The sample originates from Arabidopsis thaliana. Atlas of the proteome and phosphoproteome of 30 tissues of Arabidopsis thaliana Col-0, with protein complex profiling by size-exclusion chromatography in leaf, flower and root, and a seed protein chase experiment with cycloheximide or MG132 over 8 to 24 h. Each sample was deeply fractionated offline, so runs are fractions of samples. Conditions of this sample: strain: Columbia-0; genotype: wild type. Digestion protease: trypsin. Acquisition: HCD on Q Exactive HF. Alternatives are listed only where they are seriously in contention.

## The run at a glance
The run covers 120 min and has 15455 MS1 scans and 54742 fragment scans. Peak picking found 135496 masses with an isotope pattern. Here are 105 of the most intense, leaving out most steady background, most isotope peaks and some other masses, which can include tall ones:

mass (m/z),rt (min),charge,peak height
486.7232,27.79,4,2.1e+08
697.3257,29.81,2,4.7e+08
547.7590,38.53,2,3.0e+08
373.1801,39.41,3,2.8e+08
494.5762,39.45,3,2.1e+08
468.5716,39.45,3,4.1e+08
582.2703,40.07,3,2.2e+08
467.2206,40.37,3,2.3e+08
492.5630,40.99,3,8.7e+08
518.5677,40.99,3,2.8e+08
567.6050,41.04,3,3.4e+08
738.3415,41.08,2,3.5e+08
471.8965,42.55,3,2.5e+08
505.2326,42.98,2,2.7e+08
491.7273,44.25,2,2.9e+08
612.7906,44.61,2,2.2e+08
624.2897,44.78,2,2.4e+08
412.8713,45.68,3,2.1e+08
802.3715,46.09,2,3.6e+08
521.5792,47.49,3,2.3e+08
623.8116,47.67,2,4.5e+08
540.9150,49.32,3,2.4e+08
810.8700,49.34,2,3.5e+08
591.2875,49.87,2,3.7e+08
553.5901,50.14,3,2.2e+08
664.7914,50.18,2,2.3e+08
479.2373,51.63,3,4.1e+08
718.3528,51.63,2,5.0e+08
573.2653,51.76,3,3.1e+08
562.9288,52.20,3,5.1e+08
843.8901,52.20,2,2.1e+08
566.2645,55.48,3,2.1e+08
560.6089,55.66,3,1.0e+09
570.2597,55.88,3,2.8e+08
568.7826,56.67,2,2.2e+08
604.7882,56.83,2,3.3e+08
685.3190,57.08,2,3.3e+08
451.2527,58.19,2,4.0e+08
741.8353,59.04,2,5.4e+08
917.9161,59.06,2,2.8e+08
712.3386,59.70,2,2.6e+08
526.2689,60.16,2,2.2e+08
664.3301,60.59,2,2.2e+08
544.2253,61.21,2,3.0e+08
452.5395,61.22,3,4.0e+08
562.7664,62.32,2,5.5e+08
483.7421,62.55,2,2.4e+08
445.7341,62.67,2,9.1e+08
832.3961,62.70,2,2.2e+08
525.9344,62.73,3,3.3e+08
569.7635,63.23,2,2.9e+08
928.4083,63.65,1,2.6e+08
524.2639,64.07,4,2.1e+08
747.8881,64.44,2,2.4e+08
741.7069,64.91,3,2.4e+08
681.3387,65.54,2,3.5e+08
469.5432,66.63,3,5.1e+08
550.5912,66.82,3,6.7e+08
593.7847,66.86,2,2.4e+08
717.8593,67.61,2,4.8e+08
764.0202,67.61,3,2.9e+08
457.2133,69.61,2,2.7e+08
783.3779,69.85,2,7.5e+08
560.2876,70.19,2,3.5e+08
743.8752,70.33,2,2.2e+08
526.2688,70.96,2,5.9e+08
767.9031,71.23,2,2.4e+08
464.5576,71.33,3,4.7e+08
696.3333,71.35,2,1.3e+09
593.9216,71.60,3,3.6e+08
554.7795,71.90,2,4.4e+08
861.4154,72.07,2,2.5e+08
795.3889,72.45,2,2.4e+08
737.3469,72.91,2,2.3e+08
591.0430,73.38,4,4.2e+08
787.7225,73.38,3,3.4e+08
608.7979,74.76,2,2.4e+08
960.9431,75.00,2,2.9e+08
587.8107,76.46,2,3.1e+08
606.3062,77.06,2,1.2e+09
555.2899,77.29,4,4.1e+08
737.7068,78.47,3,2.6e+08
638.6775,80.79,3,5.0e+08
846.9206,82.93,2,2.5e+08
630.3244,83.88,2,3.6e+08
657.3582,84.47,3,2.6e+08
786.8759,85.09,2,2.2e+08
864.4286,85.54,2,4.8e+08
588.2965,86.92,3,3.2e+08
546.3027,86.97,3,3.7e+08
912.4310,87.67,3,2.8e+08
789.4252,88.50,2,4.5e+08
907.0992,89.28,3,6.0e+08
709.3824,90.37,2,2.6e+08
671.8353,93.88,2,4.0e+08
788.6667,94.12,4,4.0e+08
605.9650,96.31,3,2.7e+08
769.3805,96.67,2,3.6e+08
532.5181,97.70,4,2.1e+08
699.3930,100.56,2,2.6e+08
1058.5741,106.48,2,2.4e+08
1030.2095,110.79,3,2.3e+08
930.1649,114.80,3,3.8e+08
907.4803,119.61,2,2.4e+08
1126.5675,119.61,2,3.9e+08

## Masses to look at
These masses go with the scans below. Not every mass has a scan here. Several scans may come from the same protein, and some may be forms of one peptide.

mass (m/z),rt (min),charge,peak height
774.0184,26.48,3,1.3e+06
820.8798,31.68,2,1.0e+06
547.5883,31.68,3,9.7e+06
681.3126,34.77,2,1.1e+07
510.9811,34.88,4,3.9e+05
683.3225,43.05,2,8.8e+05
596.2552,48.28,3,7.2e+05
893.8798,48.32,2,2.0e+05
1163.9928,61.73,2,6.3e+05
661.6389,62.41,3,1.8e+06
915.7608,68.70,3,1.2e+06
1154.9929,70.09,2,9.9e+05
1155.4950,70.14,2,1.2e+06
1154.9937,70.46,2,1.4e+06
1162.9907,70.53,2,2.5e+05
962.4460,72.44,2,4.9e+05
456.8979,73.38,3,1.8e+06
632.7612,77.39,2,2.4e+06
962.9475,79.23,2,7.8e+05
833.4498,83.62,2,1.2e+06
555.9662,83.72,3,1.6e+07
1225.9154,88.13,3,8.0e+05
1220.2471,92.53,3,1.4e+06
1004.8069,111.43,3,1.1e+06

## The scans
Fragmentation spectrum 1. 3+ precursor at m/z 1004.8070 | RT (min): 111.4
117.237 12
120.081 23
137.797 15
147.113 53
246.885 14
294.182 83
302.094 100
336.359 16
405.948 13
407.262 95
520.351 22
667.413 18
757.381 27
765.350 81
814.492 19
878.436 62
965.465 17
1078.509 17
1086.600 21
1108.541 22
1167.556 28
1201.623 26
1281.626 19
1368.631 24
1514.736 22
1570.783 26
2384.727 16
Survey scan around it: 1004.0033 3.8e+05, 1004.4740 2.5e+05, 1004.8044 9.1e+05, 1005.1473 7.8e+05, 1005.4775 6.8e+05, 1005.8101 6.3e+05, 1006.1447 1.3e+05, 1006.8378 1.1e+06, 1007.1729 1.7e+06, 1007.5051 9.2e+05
Ranking:
1) LDHDGAGVLSMANC(cam)GPNTN(deam)GSQFFILFK selected as M+1 - 0.90
Fragment ions: 407.262: y3; 294.182: y2; 765.350: b8; 878.436: b9; 147.113: y1; 1167.556: b12; 757.381: y13++; 1570.783: y14; 1201.623: y10; 120.081: imm. F; 520.351: y4; 1086.600: y9; 814.492: y6; 667.413: y5; 965.465: b10; 1078.509: b11-H2O

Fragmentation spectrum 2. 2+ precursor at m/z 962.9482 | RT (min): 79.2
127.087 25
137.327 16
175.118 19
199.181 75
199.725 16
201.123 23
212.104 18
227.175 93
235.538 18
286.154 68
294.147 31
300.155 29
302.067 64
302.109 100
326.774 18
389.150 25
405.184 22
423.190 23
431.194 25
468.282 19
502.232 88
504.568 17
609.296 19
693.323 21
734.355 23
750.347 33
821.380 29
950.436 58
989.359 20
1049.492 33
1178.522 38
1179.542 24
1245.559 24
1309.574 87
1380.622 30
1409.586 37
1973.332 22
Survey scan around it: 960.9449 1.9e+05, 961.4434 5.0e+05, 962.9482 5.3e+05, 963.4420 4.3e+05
Ranking:
1) ILADMAMEVEAGGGGVEM(ox)K selected as M+1 - 0.99
Fragment ions: 227.175: b2; 1309.574: y13; 199.181: a2; 750.347: y8; 1049.492: y11; 294.147: y2; 1380.622: y14; 821.380: y9; 300.155: int. LAD; 389.150: int. ADMA; 431.194: int. LADM; 423.190: y3; 405.184: y3-H2O; 693.323: y7

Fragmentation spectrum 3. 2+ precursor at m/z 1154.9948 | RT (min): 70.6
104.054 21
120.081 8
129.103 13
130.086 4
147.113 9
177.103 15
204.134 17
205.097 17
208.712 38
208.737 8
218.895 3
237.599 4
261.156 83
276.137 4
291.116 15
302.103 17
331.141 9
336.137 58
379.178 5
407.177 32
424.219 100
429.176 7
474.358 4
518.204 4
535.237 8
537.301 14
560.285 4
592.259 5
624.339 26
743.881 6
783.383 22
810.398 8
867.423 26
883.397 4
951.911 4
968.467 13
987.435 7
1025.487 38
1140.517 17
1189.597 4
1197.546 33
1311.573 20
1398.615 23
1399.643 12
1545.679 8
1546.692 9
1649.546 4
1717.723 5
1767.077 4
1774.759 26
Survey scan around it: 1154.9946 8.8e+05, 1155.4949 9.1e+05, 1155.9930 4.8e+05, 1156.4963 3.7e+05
Ranking:
1) GFMAQGGDFSNGN(deam)GTGGESIYGGK - 0.99
Fragment ions: 424.219: y4; 261.156: y3; 336.137: b3; 1025.487: y11; 1197.546: y13; 407.177: b4; 624.339: y6; 867.423: y9; 1774.759: y19; 1398.615: y15; 104.054: imm. M; 1311.573: y14; 205.097: b2; 1140.517: y12; 204.134: y2; 177.103: a2; 537.301: y5; 129.103: y1-H2O; 968.467: y10; 331.141: int. MAQ; 147.113: y1; 1546.692: y16 isotope; 810.398: y8; 1545.679: y16; 120.081: imm. F; 535.237: b5; 987.435: y21++; 1717.723: y18; 379.178: a4; 592.259: b6; 951.911: y20++; 130.086: y1-NH3; 518.204: b5-NH3

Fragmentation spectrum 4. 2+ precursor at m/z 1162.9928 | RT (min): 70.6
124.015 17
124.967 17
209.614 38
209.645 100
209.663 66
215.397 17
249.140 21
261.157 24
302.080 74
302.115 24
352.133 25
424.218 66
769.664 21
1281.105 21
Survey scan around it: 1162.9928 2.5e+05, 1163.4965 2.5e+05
Ranking:
1) GFM(ox)AQGGDFSN(deam)GNGTGGESIYGGK - 0.30
2) GFM(ox)AQGGDFSNGN(deam)GTGGESIYGGK - 0.25
Fragment ions (top candidate): 424.218: y4; 352.133: b3; 261.157: y3

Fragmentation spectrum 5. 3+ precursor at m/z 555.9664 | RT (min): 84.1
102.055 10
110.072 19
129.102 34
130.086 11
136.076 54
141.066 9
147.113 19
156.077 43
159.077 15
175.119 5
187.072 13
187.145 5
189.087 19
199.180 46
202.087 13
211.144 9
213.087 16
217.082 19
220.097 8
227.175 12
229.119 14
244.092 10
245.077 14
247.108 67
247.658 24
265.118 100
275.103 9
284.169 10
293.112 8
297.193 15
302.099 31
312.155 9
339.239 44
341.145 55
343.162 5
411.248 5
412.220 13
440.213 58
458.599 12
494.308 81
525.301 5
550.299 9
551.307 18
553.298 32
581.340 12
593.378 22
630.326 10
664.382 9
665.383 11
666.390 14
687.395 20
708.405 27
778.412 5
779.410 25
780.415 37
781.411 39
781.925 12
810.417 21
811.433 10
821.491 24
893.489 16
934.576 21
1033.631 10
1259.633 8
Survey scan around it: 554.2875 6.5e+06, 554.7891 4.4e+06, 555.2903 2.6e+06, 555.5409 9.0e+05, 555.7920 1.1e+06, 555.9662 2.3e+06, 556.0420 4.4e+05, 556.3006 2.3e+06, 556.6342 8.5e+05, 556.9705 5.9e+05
Ranking:
1) EYPDQVILDVPLKH - 0.99
Fragment ions: 265.118: a2; 494.308: y4; 440.213: int. PDQV; 341.145: int. PDQ; 136.076: imm. Y; 339.239: int. PLK; 156.077: y1; 553.298: int. PDQVI; 708.405: y6; 247.658: y4++; 821.491: y7; 593.378: y5; 934.576: y8; 687.395: y12++; 110.072: imm. H; 297.193: y5++; 458.599: y12+++; 284.169: y2; 102.055: a1; 312.155: int. DVP; 275.103: b2-H2O; 293.112: b2; 343.162: int. DQV; 411.248: y7++

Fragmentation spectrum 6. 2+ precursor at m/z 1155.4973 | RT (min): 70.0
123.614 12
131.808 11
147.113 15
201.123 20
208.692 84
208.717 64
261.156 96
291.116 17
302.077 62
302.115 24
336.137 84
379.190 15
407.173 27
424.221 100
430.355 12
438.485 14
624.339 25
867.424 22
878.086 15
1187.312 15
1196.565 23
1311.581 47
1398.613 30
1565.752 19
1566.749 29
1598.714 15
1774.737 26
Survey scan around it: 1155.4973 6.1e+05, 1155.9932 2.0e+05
Ranking:
1) GFMAQGGDFSN(deam)GNGTGGESIYGGK selected as M+1 - 0.85
Fragment ions: 424.221: y4; 261.156: y3; 336.137: b3; 1311.581: y14; 1398.613: y15; 407.173: b4; 1774.737: y19; 624.339: y6; 1196.565: y13; 867.424: y9; 201.123: int. SI; 147.113: y1

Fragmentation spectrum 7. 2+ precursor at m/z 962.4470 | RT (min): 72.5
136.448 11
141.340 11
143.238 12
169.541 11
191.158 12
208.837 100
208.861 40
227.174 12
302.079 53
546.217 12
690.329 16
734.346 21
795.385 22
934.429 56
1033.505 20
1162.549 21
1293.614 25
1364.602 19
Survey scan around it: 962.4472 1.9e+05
Ranking:
1) ILADM(ox)AMEVEAGGGGVEMK - 0.85
2) ILADMAM(ox)EVEAGGGGVEMK - 0.05
Fragment ions (top candidate): 934.429: y10; 1162.549: y12; 734.346: y8; 1033.505: y11; 1364.602: y14; 227.174: b2

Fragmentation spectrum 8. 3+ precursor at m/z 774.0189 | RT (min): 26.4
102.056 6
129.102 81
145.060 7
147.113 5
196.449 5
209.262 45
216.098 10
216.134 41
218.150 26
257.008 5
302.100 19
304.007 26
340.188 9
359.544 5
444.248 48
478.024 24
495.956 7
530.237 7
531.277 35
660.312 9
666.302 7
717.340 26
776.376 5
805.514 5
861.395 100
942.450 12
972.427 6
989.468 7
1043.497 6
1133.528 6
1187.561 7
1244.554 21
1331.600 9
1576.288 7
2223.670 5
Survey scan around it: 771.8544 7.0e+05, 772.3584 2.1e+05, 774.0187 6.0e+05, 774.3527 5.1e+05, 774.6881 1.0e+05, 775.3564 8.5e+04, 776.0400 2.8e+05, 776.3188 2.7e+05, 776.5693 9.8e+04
Ranking:
1) SKPIEEEETGSGSQSGGESPEAK - 0.99
Fragment ions: 861.395: y9; 129.102: y1-H2O; 444.248: y4; 216.134: b2; 531.277: y5; 218.150: y2; 717.340: y7; 1244.554: b12; 942.450: b8; 216.098: int. SQ; 660.312: y6; 340.188: int. PIE; 1331.600: b13; 530.237: y11-NH3++; 989.468: y10; 145.060: int. GS; 666.302: b13++; 1187.561: b11; 972.427: y10-NH3; 1043.497: b9; 1133.528: y12; 102.056: imm. E; 147.113: y1

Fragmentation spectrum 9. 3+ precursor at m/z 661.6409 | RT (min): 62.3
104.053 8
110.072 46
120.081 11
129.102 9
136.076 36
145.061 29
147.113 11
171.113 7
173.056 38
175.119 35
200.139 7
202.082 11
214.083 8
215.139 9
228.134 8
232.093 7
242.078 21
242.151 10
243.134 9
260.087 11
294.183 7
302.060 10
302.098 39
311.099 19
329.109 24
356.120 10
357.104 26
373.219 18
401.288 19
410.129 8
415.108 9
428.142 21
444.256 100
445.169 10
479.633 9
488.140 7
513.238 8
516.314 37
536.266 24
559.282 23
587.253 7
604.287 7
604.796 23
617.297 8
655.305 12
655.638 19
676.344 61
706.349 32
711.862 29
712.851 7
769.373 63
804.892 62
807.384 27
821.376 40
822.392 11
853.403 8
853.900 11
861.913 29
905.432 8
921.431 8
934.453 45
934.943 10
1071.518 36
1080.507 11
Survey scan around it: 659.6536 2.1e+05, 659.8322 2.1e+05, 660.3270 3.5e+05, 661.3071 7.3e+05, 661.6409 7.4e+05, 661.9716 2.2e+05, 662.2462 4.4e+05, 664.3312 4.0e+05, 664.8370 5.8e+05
Ranking:
1) N(deam)GSNADTLHHLDFDAPTR selected as M+1 - 0.90
Fragment ions: 444.256: y4; 769.373: y13++; 804.892: y14++; 110.072: imm. H; 934.453: y8; 821.376: y7; 173.056: b2; 1071.518: y9; 175.119: y1; 706.349: y6; 145.061: a2; 861.913: y15++; 711.862: y12++; 357.104: b4-NH3; 536.266: y9++; 559.282: y5; 604.796: y10++; 242.078: b3-H2O; 428.142: b5-NH3; 655.638: precursor-NH3+++; 373.219: y3; 655.305: precursor-H2O+++; 260.087: b3; 202.082: int. SN; 853.900: y15-NH3++ isotope; 120.081: imm. F; 445.169: b5; 356.120: b4-H2O; 215.139: int. TL; 905.432: y16++; 853.403: y15-NH3++; 232.093: a3

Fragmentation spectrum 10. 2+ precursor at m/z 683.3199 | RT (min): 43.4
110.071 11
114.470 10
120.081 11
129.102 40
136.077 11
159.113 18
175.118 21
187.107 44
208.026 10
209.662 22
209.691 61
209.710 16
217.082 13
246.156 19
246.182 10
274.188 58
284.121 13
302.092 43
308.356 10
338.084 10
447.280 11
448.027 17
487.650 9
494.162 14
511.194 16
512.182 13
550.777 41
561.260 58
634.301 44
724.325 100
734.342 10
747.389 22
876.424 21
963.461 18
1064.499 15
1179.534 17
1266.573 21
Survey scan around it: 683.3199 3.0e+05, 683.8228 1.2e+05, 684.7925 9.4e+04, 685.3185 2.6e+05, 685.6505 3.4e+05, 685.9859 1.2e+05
Ranking:
1) VSDTSELSDGEVK - 0.99
Fragment ions: 634.301: y6; 187.107: b2; 129.102: y1-H2O; 747.389: y7; 876.424: y8; 1266.573: y12; 159.113: a2; 963.461: y9; 1179.534: y11; 1064.499: y10; 284.121: b3-H2O; 246.182: y2

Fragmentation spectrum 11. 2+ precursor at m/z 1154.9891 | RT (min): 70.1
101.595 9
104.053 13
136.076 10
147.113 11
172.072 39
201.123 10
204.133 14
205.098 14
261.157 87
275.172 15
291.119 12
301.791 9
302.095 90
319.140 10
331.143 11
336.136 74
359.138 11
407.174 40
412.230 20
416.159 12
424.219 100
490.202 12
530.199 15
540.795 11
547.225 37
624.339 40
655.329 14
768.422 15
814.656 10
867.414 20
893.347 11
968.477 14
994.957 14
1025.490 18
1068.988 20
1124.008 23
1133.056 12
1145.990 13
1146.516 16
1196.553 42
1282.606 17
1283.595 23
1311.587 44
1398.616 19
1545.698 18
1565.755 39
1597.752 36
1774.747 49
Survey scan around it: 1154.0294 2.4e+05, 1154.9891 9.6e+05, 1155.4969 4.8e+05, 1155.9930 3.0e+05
The same precursor as scan 3. A modification may sit on another residue here, which would move the fragments between the two sites. The peaks in common include that scan's y6, y9, y10, y11, y14, y15, y16 and y19.
Ranking:
1) GFMAQGGDFSN(deam)GNGTGGESIYGGK - 0.98
Fragment ions: 424.219: y4; 261.157: y3; 336.136: b3; 1774.747: y19; 1311.587: y14; 1196.553: y13; 624.339: y6; 407.174: b4; 172.072: int. GN; 867.414: y9; 1398.616: y15; 1545.698: y16; 1025.490: y11; 205.098: b2; 968.477: y10; 204.133: y2; 1145.990: precursor-H2O++; 104.053: imm. M; 147.113: y1; 331.143: int. MAQ; 893.347: b9-H2O; 201.123: int. SI; 136.076: imm. Y

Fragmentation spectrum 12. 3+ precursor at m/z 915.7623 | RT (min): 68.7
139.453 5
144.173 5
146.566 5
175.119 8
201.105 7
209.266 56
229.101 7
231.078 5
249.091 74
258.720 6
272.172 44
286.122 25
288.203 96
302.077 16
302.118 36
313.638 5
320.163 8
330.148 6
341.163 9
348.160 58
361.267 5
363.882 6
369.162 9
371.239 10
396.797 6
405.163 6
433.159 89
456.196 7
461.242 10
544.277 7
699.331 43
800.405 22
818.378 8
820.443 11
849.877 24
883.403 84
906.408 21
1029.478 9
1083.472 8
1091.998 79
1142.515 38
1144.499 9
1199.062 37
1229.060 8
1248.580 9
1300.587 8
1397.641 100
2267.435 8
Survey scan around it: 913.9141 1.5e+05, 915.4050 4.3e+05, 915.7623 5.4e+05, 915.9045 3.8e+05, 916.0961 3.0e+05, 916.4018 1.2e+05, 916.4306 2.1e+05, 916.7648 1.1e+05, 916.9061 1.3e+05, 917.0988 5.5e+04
Ranking: not identified

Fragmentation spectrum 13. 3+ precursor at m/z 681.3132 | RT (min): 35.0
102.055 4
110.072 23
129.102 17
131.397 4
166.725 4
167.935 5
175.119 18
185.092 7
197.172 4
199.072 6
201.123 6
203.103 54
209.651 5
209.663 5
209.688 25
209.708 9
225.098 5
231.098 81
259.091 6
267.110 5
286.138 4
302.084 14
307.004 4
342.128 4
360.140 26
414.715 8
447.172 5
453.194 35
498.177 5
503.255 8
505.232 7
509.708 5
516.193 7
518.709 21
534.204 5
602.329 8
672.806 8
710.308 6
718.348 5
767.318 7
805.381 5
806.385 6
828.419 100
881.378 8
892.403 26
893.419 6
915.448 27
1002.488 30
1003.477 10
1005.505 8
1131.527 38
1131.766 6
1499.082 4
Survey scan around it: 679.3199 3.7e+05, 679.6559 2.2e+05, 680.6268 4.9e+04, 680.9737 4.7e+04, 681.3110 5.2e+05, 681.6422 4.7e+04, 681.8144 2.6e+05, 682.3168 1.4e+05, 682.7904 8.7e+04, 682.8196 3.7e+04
Ranking:
1) HSTSPHEEMLSSNVSENR selected as M+1 - 0.90
Fragment ions: 453.194: b8++; 892.403: y8; 110.072: imm. H; 518.709: b9++; 175.119: y1; 503.255: y9++; 1005.505: y9; 505.232: y4; 710.308: b13-H2O++; 806.385: y7 isotope; 805.381: y7; 225.098: b2; 718.348: y6; 509.708: b9-H2O++; 102.055: imm. E; 286.138: int. TSP

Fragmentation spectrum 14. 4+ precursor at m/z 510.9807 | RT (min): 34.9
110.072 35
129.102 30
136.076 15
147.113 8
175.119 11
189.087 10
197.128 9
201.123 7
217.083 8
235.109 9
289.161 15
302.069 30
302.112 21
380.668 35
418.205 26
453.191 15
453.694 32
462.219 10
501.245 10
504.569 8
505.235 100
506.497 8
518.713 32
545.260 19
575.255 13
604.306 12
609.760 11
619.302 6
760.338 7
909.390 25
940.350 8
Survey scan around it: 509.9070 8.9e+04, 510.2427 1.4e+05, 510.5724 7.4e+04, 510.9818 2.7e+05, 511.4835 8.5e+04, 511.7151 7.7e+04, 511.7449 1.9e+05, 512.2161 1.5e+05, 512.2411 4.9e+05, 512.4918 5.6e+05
Ranking:
1) HSTSPHEEMLSSNVSENR - 0.90
Fragment ions: 505.235: y4; 110.072: imm. H; 518.713: b9++; 418.205: y3; 453.191: b8++; 289.161: y2; 575.255: b10++; 604.306: y5; 175.119: y1; 609.760: b11-H2O++; 189.087: int. ST; 217.083: int. SE; 201.123: int. LS

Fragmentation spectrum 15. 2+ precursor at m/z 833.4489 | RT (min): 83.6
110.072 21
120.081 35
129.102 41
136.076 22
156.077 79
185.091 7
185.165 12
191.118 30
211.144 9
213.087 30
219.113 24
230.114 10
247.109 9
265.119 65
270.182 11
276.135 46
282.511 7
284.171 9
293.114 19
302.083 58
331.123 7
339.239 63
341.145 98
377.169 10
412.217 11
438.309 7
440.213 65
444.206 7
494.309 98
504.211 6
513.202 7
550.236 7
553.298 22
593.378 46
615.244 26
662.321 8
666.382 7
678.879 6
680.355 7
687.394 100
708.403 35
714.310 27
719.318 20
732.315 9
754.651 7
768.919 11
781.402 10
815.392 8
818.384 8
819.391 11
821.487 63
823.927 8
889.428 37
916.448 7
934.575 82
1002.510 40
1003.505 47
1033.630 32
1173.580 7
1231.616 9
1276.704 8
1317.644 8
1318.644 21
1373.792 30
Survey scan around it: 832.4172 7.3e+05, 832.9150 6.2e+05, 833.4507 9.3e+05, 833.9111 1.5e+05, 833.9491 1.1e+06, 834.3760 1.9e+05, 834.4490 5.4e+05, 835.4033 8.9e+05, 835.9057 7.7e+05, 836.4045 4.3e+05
Same neutral mass as scan 5, at another charge and at about the same time. The peaks in common include scan 5's y1, y2, y4, y5, y6, y7, y8 and y12++.
Ranking:
1) EYPDQVILDVPLKH - 0.99
Fragment ions: 687.394: y12++; 494.309: y4; 341.145: int. PDQ; 934.575: y8; 156.077: y1; 440.213: int. PDQV; 265.119: a2; 339.239: int. PLK; 821.487: y7; 593.378: y5; 708.403: y6; 1033.630: y9; 213.087: int. PD; 1373.792: y12; 714.310: b6-H2O; 615.244: b5-H2O; 553.298: int. PDQVI; 136.076: imm. Y; 110.072: imm. H; 293.114: b2; 768.919: y13++; 732.315: b6; 211.144: int. PL; 284.171: y2; 666.382: int. PDQVIL; 438.309: int. VPLK; 185.091: int. PD-CO; 678.879: y12-NH3++; 504.211: int. YPDQ
Likely also present: AFGASDIIAVDVQDDK (2+, m/z 832.41): 219.113: b2; 276.135: b3; 377.169: y3; 719.318: y6; 818.384: y7; 889.428: y8; 1002.510: y9; 1317.644: y12

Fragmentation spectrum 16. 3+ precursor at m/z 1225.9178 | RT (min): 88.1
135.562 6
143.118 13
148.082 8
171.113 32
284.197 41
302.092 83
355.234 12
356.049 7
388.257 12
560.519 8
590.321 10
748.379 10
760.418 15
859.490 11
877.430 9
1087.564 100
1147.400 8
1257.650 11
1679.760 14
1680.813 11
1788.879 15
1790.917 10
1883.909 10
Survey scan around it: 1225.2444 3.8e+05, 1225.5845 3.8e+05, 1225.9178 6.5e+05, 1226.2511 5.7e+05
Ranking:
1) AVIASFTNFEDSSSNQKDEAM(ox)AGGLPIESASDLQK selected as M+2 - 0.80
Fragment ions: 1087.564: y10; 284.197: b3; 171.113: b2; 143.118: a2; 388.257: y3; 355.234: b4; 1257.650: y12; 748.379: y7; 590.321: y5; 877.430: y8

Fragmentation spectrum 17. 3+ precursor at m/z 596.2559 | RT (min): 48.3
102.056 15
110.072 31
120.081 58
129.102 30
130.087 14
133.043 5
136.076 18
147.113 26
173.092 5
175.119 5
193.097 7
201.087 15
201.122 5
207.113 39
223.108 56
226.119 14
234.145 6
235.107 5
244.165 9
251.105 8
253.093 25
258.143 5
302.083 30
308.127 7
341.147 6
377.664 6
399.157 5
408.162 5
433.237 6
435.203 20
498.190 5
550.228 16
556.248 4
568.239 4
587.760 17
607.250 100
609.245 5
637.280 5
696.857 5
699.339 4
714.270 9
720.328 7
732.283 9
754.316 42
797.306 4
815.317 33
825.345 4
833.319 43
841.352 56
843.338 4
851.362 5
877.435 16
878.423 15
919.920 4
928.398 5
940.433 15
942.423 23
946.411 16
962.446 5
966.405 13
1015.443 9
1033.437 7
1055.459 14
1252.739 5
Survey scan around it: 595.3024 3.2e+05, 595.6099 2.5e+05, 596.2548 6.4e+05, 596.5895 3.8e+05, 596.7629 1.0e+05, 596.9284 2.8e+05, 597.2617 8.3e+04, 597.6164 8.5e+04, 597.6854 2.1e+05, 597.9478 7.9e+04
Ranking:
1) EDDRSETLSFGDC(cam)QK - 0.99
Fragment ions: 607.250: y5; 120.081: imm. F; 841.352: y7; 833.319: b7; 754.316: y6; 207.113: int. SF-CO; 815.317: b7-H2O; 129.102: y1-H2O; 147.113: y1; 435.203: y3; 550.228: y4; 946.411: b8; 102.056: a1; 130.087: y1-NH3; 1015.443: b9-H2O; 732.283: b6; 714.270: b6-H2O; 1033.437: b9; 377.664: y6++; 201.122: int. LS; 928.398: b8-H2O; 235.107: int. SF; 258.143: y2-NH3; 133.043: imm. C(cam); 498.190: b4-H2O; 408.162: b7-H2O++

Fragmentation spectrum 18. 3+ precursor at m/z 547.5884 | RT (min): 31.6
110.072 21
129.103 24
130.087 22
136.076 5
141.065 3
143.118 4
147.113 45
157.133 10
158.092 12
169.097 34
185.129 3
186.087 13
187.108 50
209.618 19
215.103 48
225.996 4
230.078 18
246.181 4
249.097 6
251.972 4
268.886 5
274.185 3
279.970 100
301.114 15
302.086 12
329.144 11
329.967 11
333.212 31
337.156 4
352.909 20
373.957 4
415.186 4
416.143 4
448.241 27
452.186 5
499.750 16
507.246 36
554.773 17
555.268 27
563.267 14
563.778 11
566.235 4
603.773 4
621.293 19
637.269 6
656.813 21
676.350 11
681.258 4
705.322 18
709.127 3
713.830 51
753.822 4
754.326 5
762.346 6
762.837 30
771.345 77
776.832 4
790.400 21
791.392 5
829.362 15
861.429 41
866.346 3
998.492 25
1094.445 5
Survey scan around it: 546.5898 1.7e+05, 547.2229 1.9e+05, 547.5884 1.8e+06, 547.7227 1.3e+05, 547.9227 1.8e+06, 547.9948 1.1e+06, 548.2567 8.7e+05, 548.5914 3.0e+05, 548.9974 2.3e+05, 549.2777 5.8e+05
Ranking:
1) VDNADQHANLDDSVK - 0.99
Fragment ions: 771.345: y14++; 713.830: y13++; 187.108: a2; 215.103: b2; 147.113: y1; 861.429: y8; 333.212: y3; 762.837: y14-NH3++; 555.268: y10-NH3++; 448.241: y4; 998.492: y9; 129.103: y1-H2O; 130.087: y1-NH3; 656.813: y12++; 110.072: imm. H; 790.400: y7; 621.293: y11++; 230.078: int. DN; 705.322: y13-NH3++; 554.773: y10-H2O++; 499.750: y9++; 301.114: int. DNA; 563.267: y5; 186.087: int. NA; 158.092: int. NA-CO; 676.350: y6; 329.144: b3; 563.778: y10++; 762.346: y14-H2O++; 452.186: int. ADQH; 246.181: y2; 416.143: int. DNAD

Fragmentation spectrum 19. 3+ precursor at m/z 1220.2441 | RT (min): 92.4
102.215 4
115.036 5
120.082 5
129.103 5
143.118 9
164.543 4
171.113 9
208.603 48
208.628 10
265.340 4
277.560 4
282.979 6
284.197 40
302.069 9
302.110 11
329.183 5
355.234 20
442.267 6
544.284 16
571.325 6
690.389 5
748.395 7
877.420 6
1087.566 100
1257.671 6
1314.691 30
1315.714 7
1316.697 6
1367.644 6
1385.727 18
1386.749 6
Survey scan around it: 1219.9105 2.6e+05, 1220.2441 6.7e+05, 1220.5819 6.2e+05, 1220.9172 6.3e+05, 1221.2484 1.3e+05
Ranking:
1) AVIASFTNFEDSSSNQKDEAMAGGLPIESASDLQK selected as M+1 - 0.65
2) AVIASFTNFEDSSSN(deam)QKDEAMAGGLPIESASDLQK - 0.10
3) AVIASFTN(deam)FEDSSSNQKDEAMAGGLPIESASDLQK - 0.10
Fragment ions (top candidate): 1087.566: y10; 284.197: b3; 1314.691: y13; 355.234: b4; 1385.727: y14; 544.284: y10++; 171.113: b2; 143.118: a2; 1257.671: y12; 571.325: b6-H2O; 877.420: y8; 442.267: b5; 690.389: b7; 129.103: y1-H2O; 120.082: imm. F

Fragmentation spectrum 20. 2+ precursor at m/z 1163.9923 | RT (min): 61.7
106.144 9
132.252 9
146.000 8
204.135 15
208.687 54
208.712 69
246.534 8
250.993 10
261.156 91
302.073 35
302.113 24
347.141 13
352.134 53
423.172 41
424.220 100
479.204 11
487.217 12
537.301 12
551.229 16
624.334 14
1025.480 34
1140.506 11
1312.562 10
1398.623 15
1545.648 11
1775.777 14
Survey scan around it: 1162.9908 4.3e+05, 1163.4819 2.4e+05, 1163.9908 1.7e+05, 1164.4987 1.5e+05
Ranking:
1) GFM(ox)AQGGDFSNGN(deam)GTGGESIYGGK selected as M+2 - 0.70
2) GFM(ox)AQGGDFSN(deam)GNGTGGESIYGGK selected as M+2 - 0.20
Fragment ions (top candidate): 424.220: y4; 261.156: y3; 352.134: b3; 423.172: b4; 1025.480: y11; 551.229: b5; 1398.623: y15; 204.135: y2; 624.334: y6; 347.141: int. M(ox)AQ; 537.301: y5; 1140.506: y12

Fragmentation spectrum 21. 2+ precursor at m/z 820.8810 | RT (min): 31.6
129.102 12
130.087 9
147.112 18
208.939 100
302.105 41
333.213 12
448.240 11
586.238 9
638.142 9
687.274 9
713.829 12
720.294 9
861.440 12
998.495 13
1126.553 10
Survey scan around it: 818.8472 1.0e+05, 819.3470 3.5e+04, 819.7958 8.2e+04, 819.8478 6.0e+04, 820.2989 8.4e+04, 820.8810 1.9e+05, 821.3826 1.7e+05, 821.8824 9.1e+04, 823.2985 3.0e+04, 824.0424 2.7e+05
The same neutral mass as scan 18, at another charge and at about the same time. Recurring here: that scan's y1, y3, y4, y8, y9 and y13++.
Ranking:
1) VDNADQHANLDDSVK - 0.99
Fragment ions: 147.112: y1; 998.495: y9; 129.102: y1-H2O; 713.829: y13++; 333.213: y3; 861.440: y8; 448.240: y4; 1126.553: y10; 130.087: y1-NH3

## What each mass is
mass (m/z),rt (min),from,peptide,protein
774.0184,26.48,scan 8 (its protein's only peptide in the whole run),SKPIEEEETGSGSQSGGESPEAK,hypothetical protein (A0A7G2E0N8) (rests on one peptide)
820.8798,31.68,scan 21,VDNADQHANLDDSVK,CYP63
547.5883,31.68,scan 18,VDNADQHANLDDSVK,CYP63
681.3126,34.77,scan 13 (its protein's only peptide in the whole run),HSTSPHEEMLSSNVSENR selected as M+1,NUP107 (rests on one peptide)
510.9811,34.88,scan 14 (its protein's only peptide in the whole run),HSTSPHEEMLSSNVSENR,NUP107 (rests on one peptide)
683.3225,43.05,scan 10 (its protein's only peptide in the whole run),VSDTSELSDGEVK,DAAR2 (rests on one peptide)
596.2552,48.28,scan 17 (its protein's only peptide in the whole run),EDDRSETLSFGDC(cam)QK,N-lysine methyltransferase (B3H544) (rests on one peptide)
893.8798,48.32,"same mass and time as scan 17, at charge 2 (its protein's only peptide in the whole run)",EDDRSETLSFGDC(cam)QK,N-lysine methyltransferase (B3H544) (rests on one peptide)
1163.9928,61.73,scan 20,GFM(ox)AQGGDFSNGN(deam)GTGGESIYGGK selected as M+2 (uncertain),CYP63
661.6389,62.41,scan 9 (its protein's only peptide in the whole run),N(deam)GSNADTLHHLDFDAPTR selected as M+1,NUP107 (rests on one peptide)
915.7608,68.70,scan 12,unlabelled,-
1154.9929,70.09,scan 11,GFMAQGGDFSN(deam)GNGTGGESIYGGK,CYP63
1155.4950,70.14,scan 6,GFMAQGGDFSN(deam)GNGTGGESIYGGK selected as M+1,CYP63
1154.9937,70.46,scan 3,GFMAQGGDFSNGN(deam)GTGGESIYGGK,CYP63
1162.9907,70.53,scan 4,GFM(ox)AQGGDFSN(deam)GNGTGGESIYGGK (only a guess),"CYP63, if the peptide is right"
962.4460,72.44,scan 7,ILADM(ox)AMEVEAGGGGVEMK (site uncertain),At2g24580
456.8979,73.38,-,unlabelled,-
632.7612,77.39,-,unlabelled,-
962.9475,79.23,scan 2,ILADMAMEVEAGGGGVEM(ox)K selected as M+1,At2g24580
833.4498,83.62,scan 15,EYPDQVILDVPLKH,At2g24580
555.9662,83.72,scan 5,EYPDQVILDVPLKH,At2g24580
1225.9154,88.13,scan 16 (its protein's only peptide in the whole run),AVIASFTNFEDSSSNQKDEAM(ox)AGGLPIESASDLQK selected as M+2 (uncertain),"hypothetical protein (A0A7G2E0N8), if the peptide is right (rests on one peptide)"
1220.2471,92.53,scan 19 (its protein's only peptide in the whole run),AVIASFTNFEDSSSNQKDEAMAGGLPIESASDLQK selected as M+1 (uncertain),hypothetical protein (A0A7G2E0N8) (rests on one peptide)
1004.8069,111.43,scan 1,LDHDGAGVLSMANC(cam)GPNTN(deam)GSQFFILFK selected as M+1,CYP63

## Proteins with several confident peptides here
- Scans 1, 3, 6, 11, 18, 20 and 21: 3 peptides of Peptidyl-prolyl cis-trans isomerase CYP63 (CYP63, Q9LY75). These scans cover residues 70-93, 101-128 and 325-339 of its 570 residues. Scan 4 may belong here too.
- Scans 2, 5, 7 and 15: 2 peptides of Probable sarcosine oxidase (At2g24580, Q9SJA7). These scans cover residues 368-386 and 403-416 of its 416 residues.
- Scans 8 and 19: 2 peptides of hypothetical protein (AT9943_LOCUS3133, A0A7G2E0N8). These scans cover residues 28-50 and 227-261 of its 599 residues. Scan 16 may belong here too.
- Scans 9, 13 and 14: 2 peptides of Nuclear pore complex protein NUP107 (NUP107, Q8L748). These scans cover residues 30-47 and 286-303 of its 1101 residues.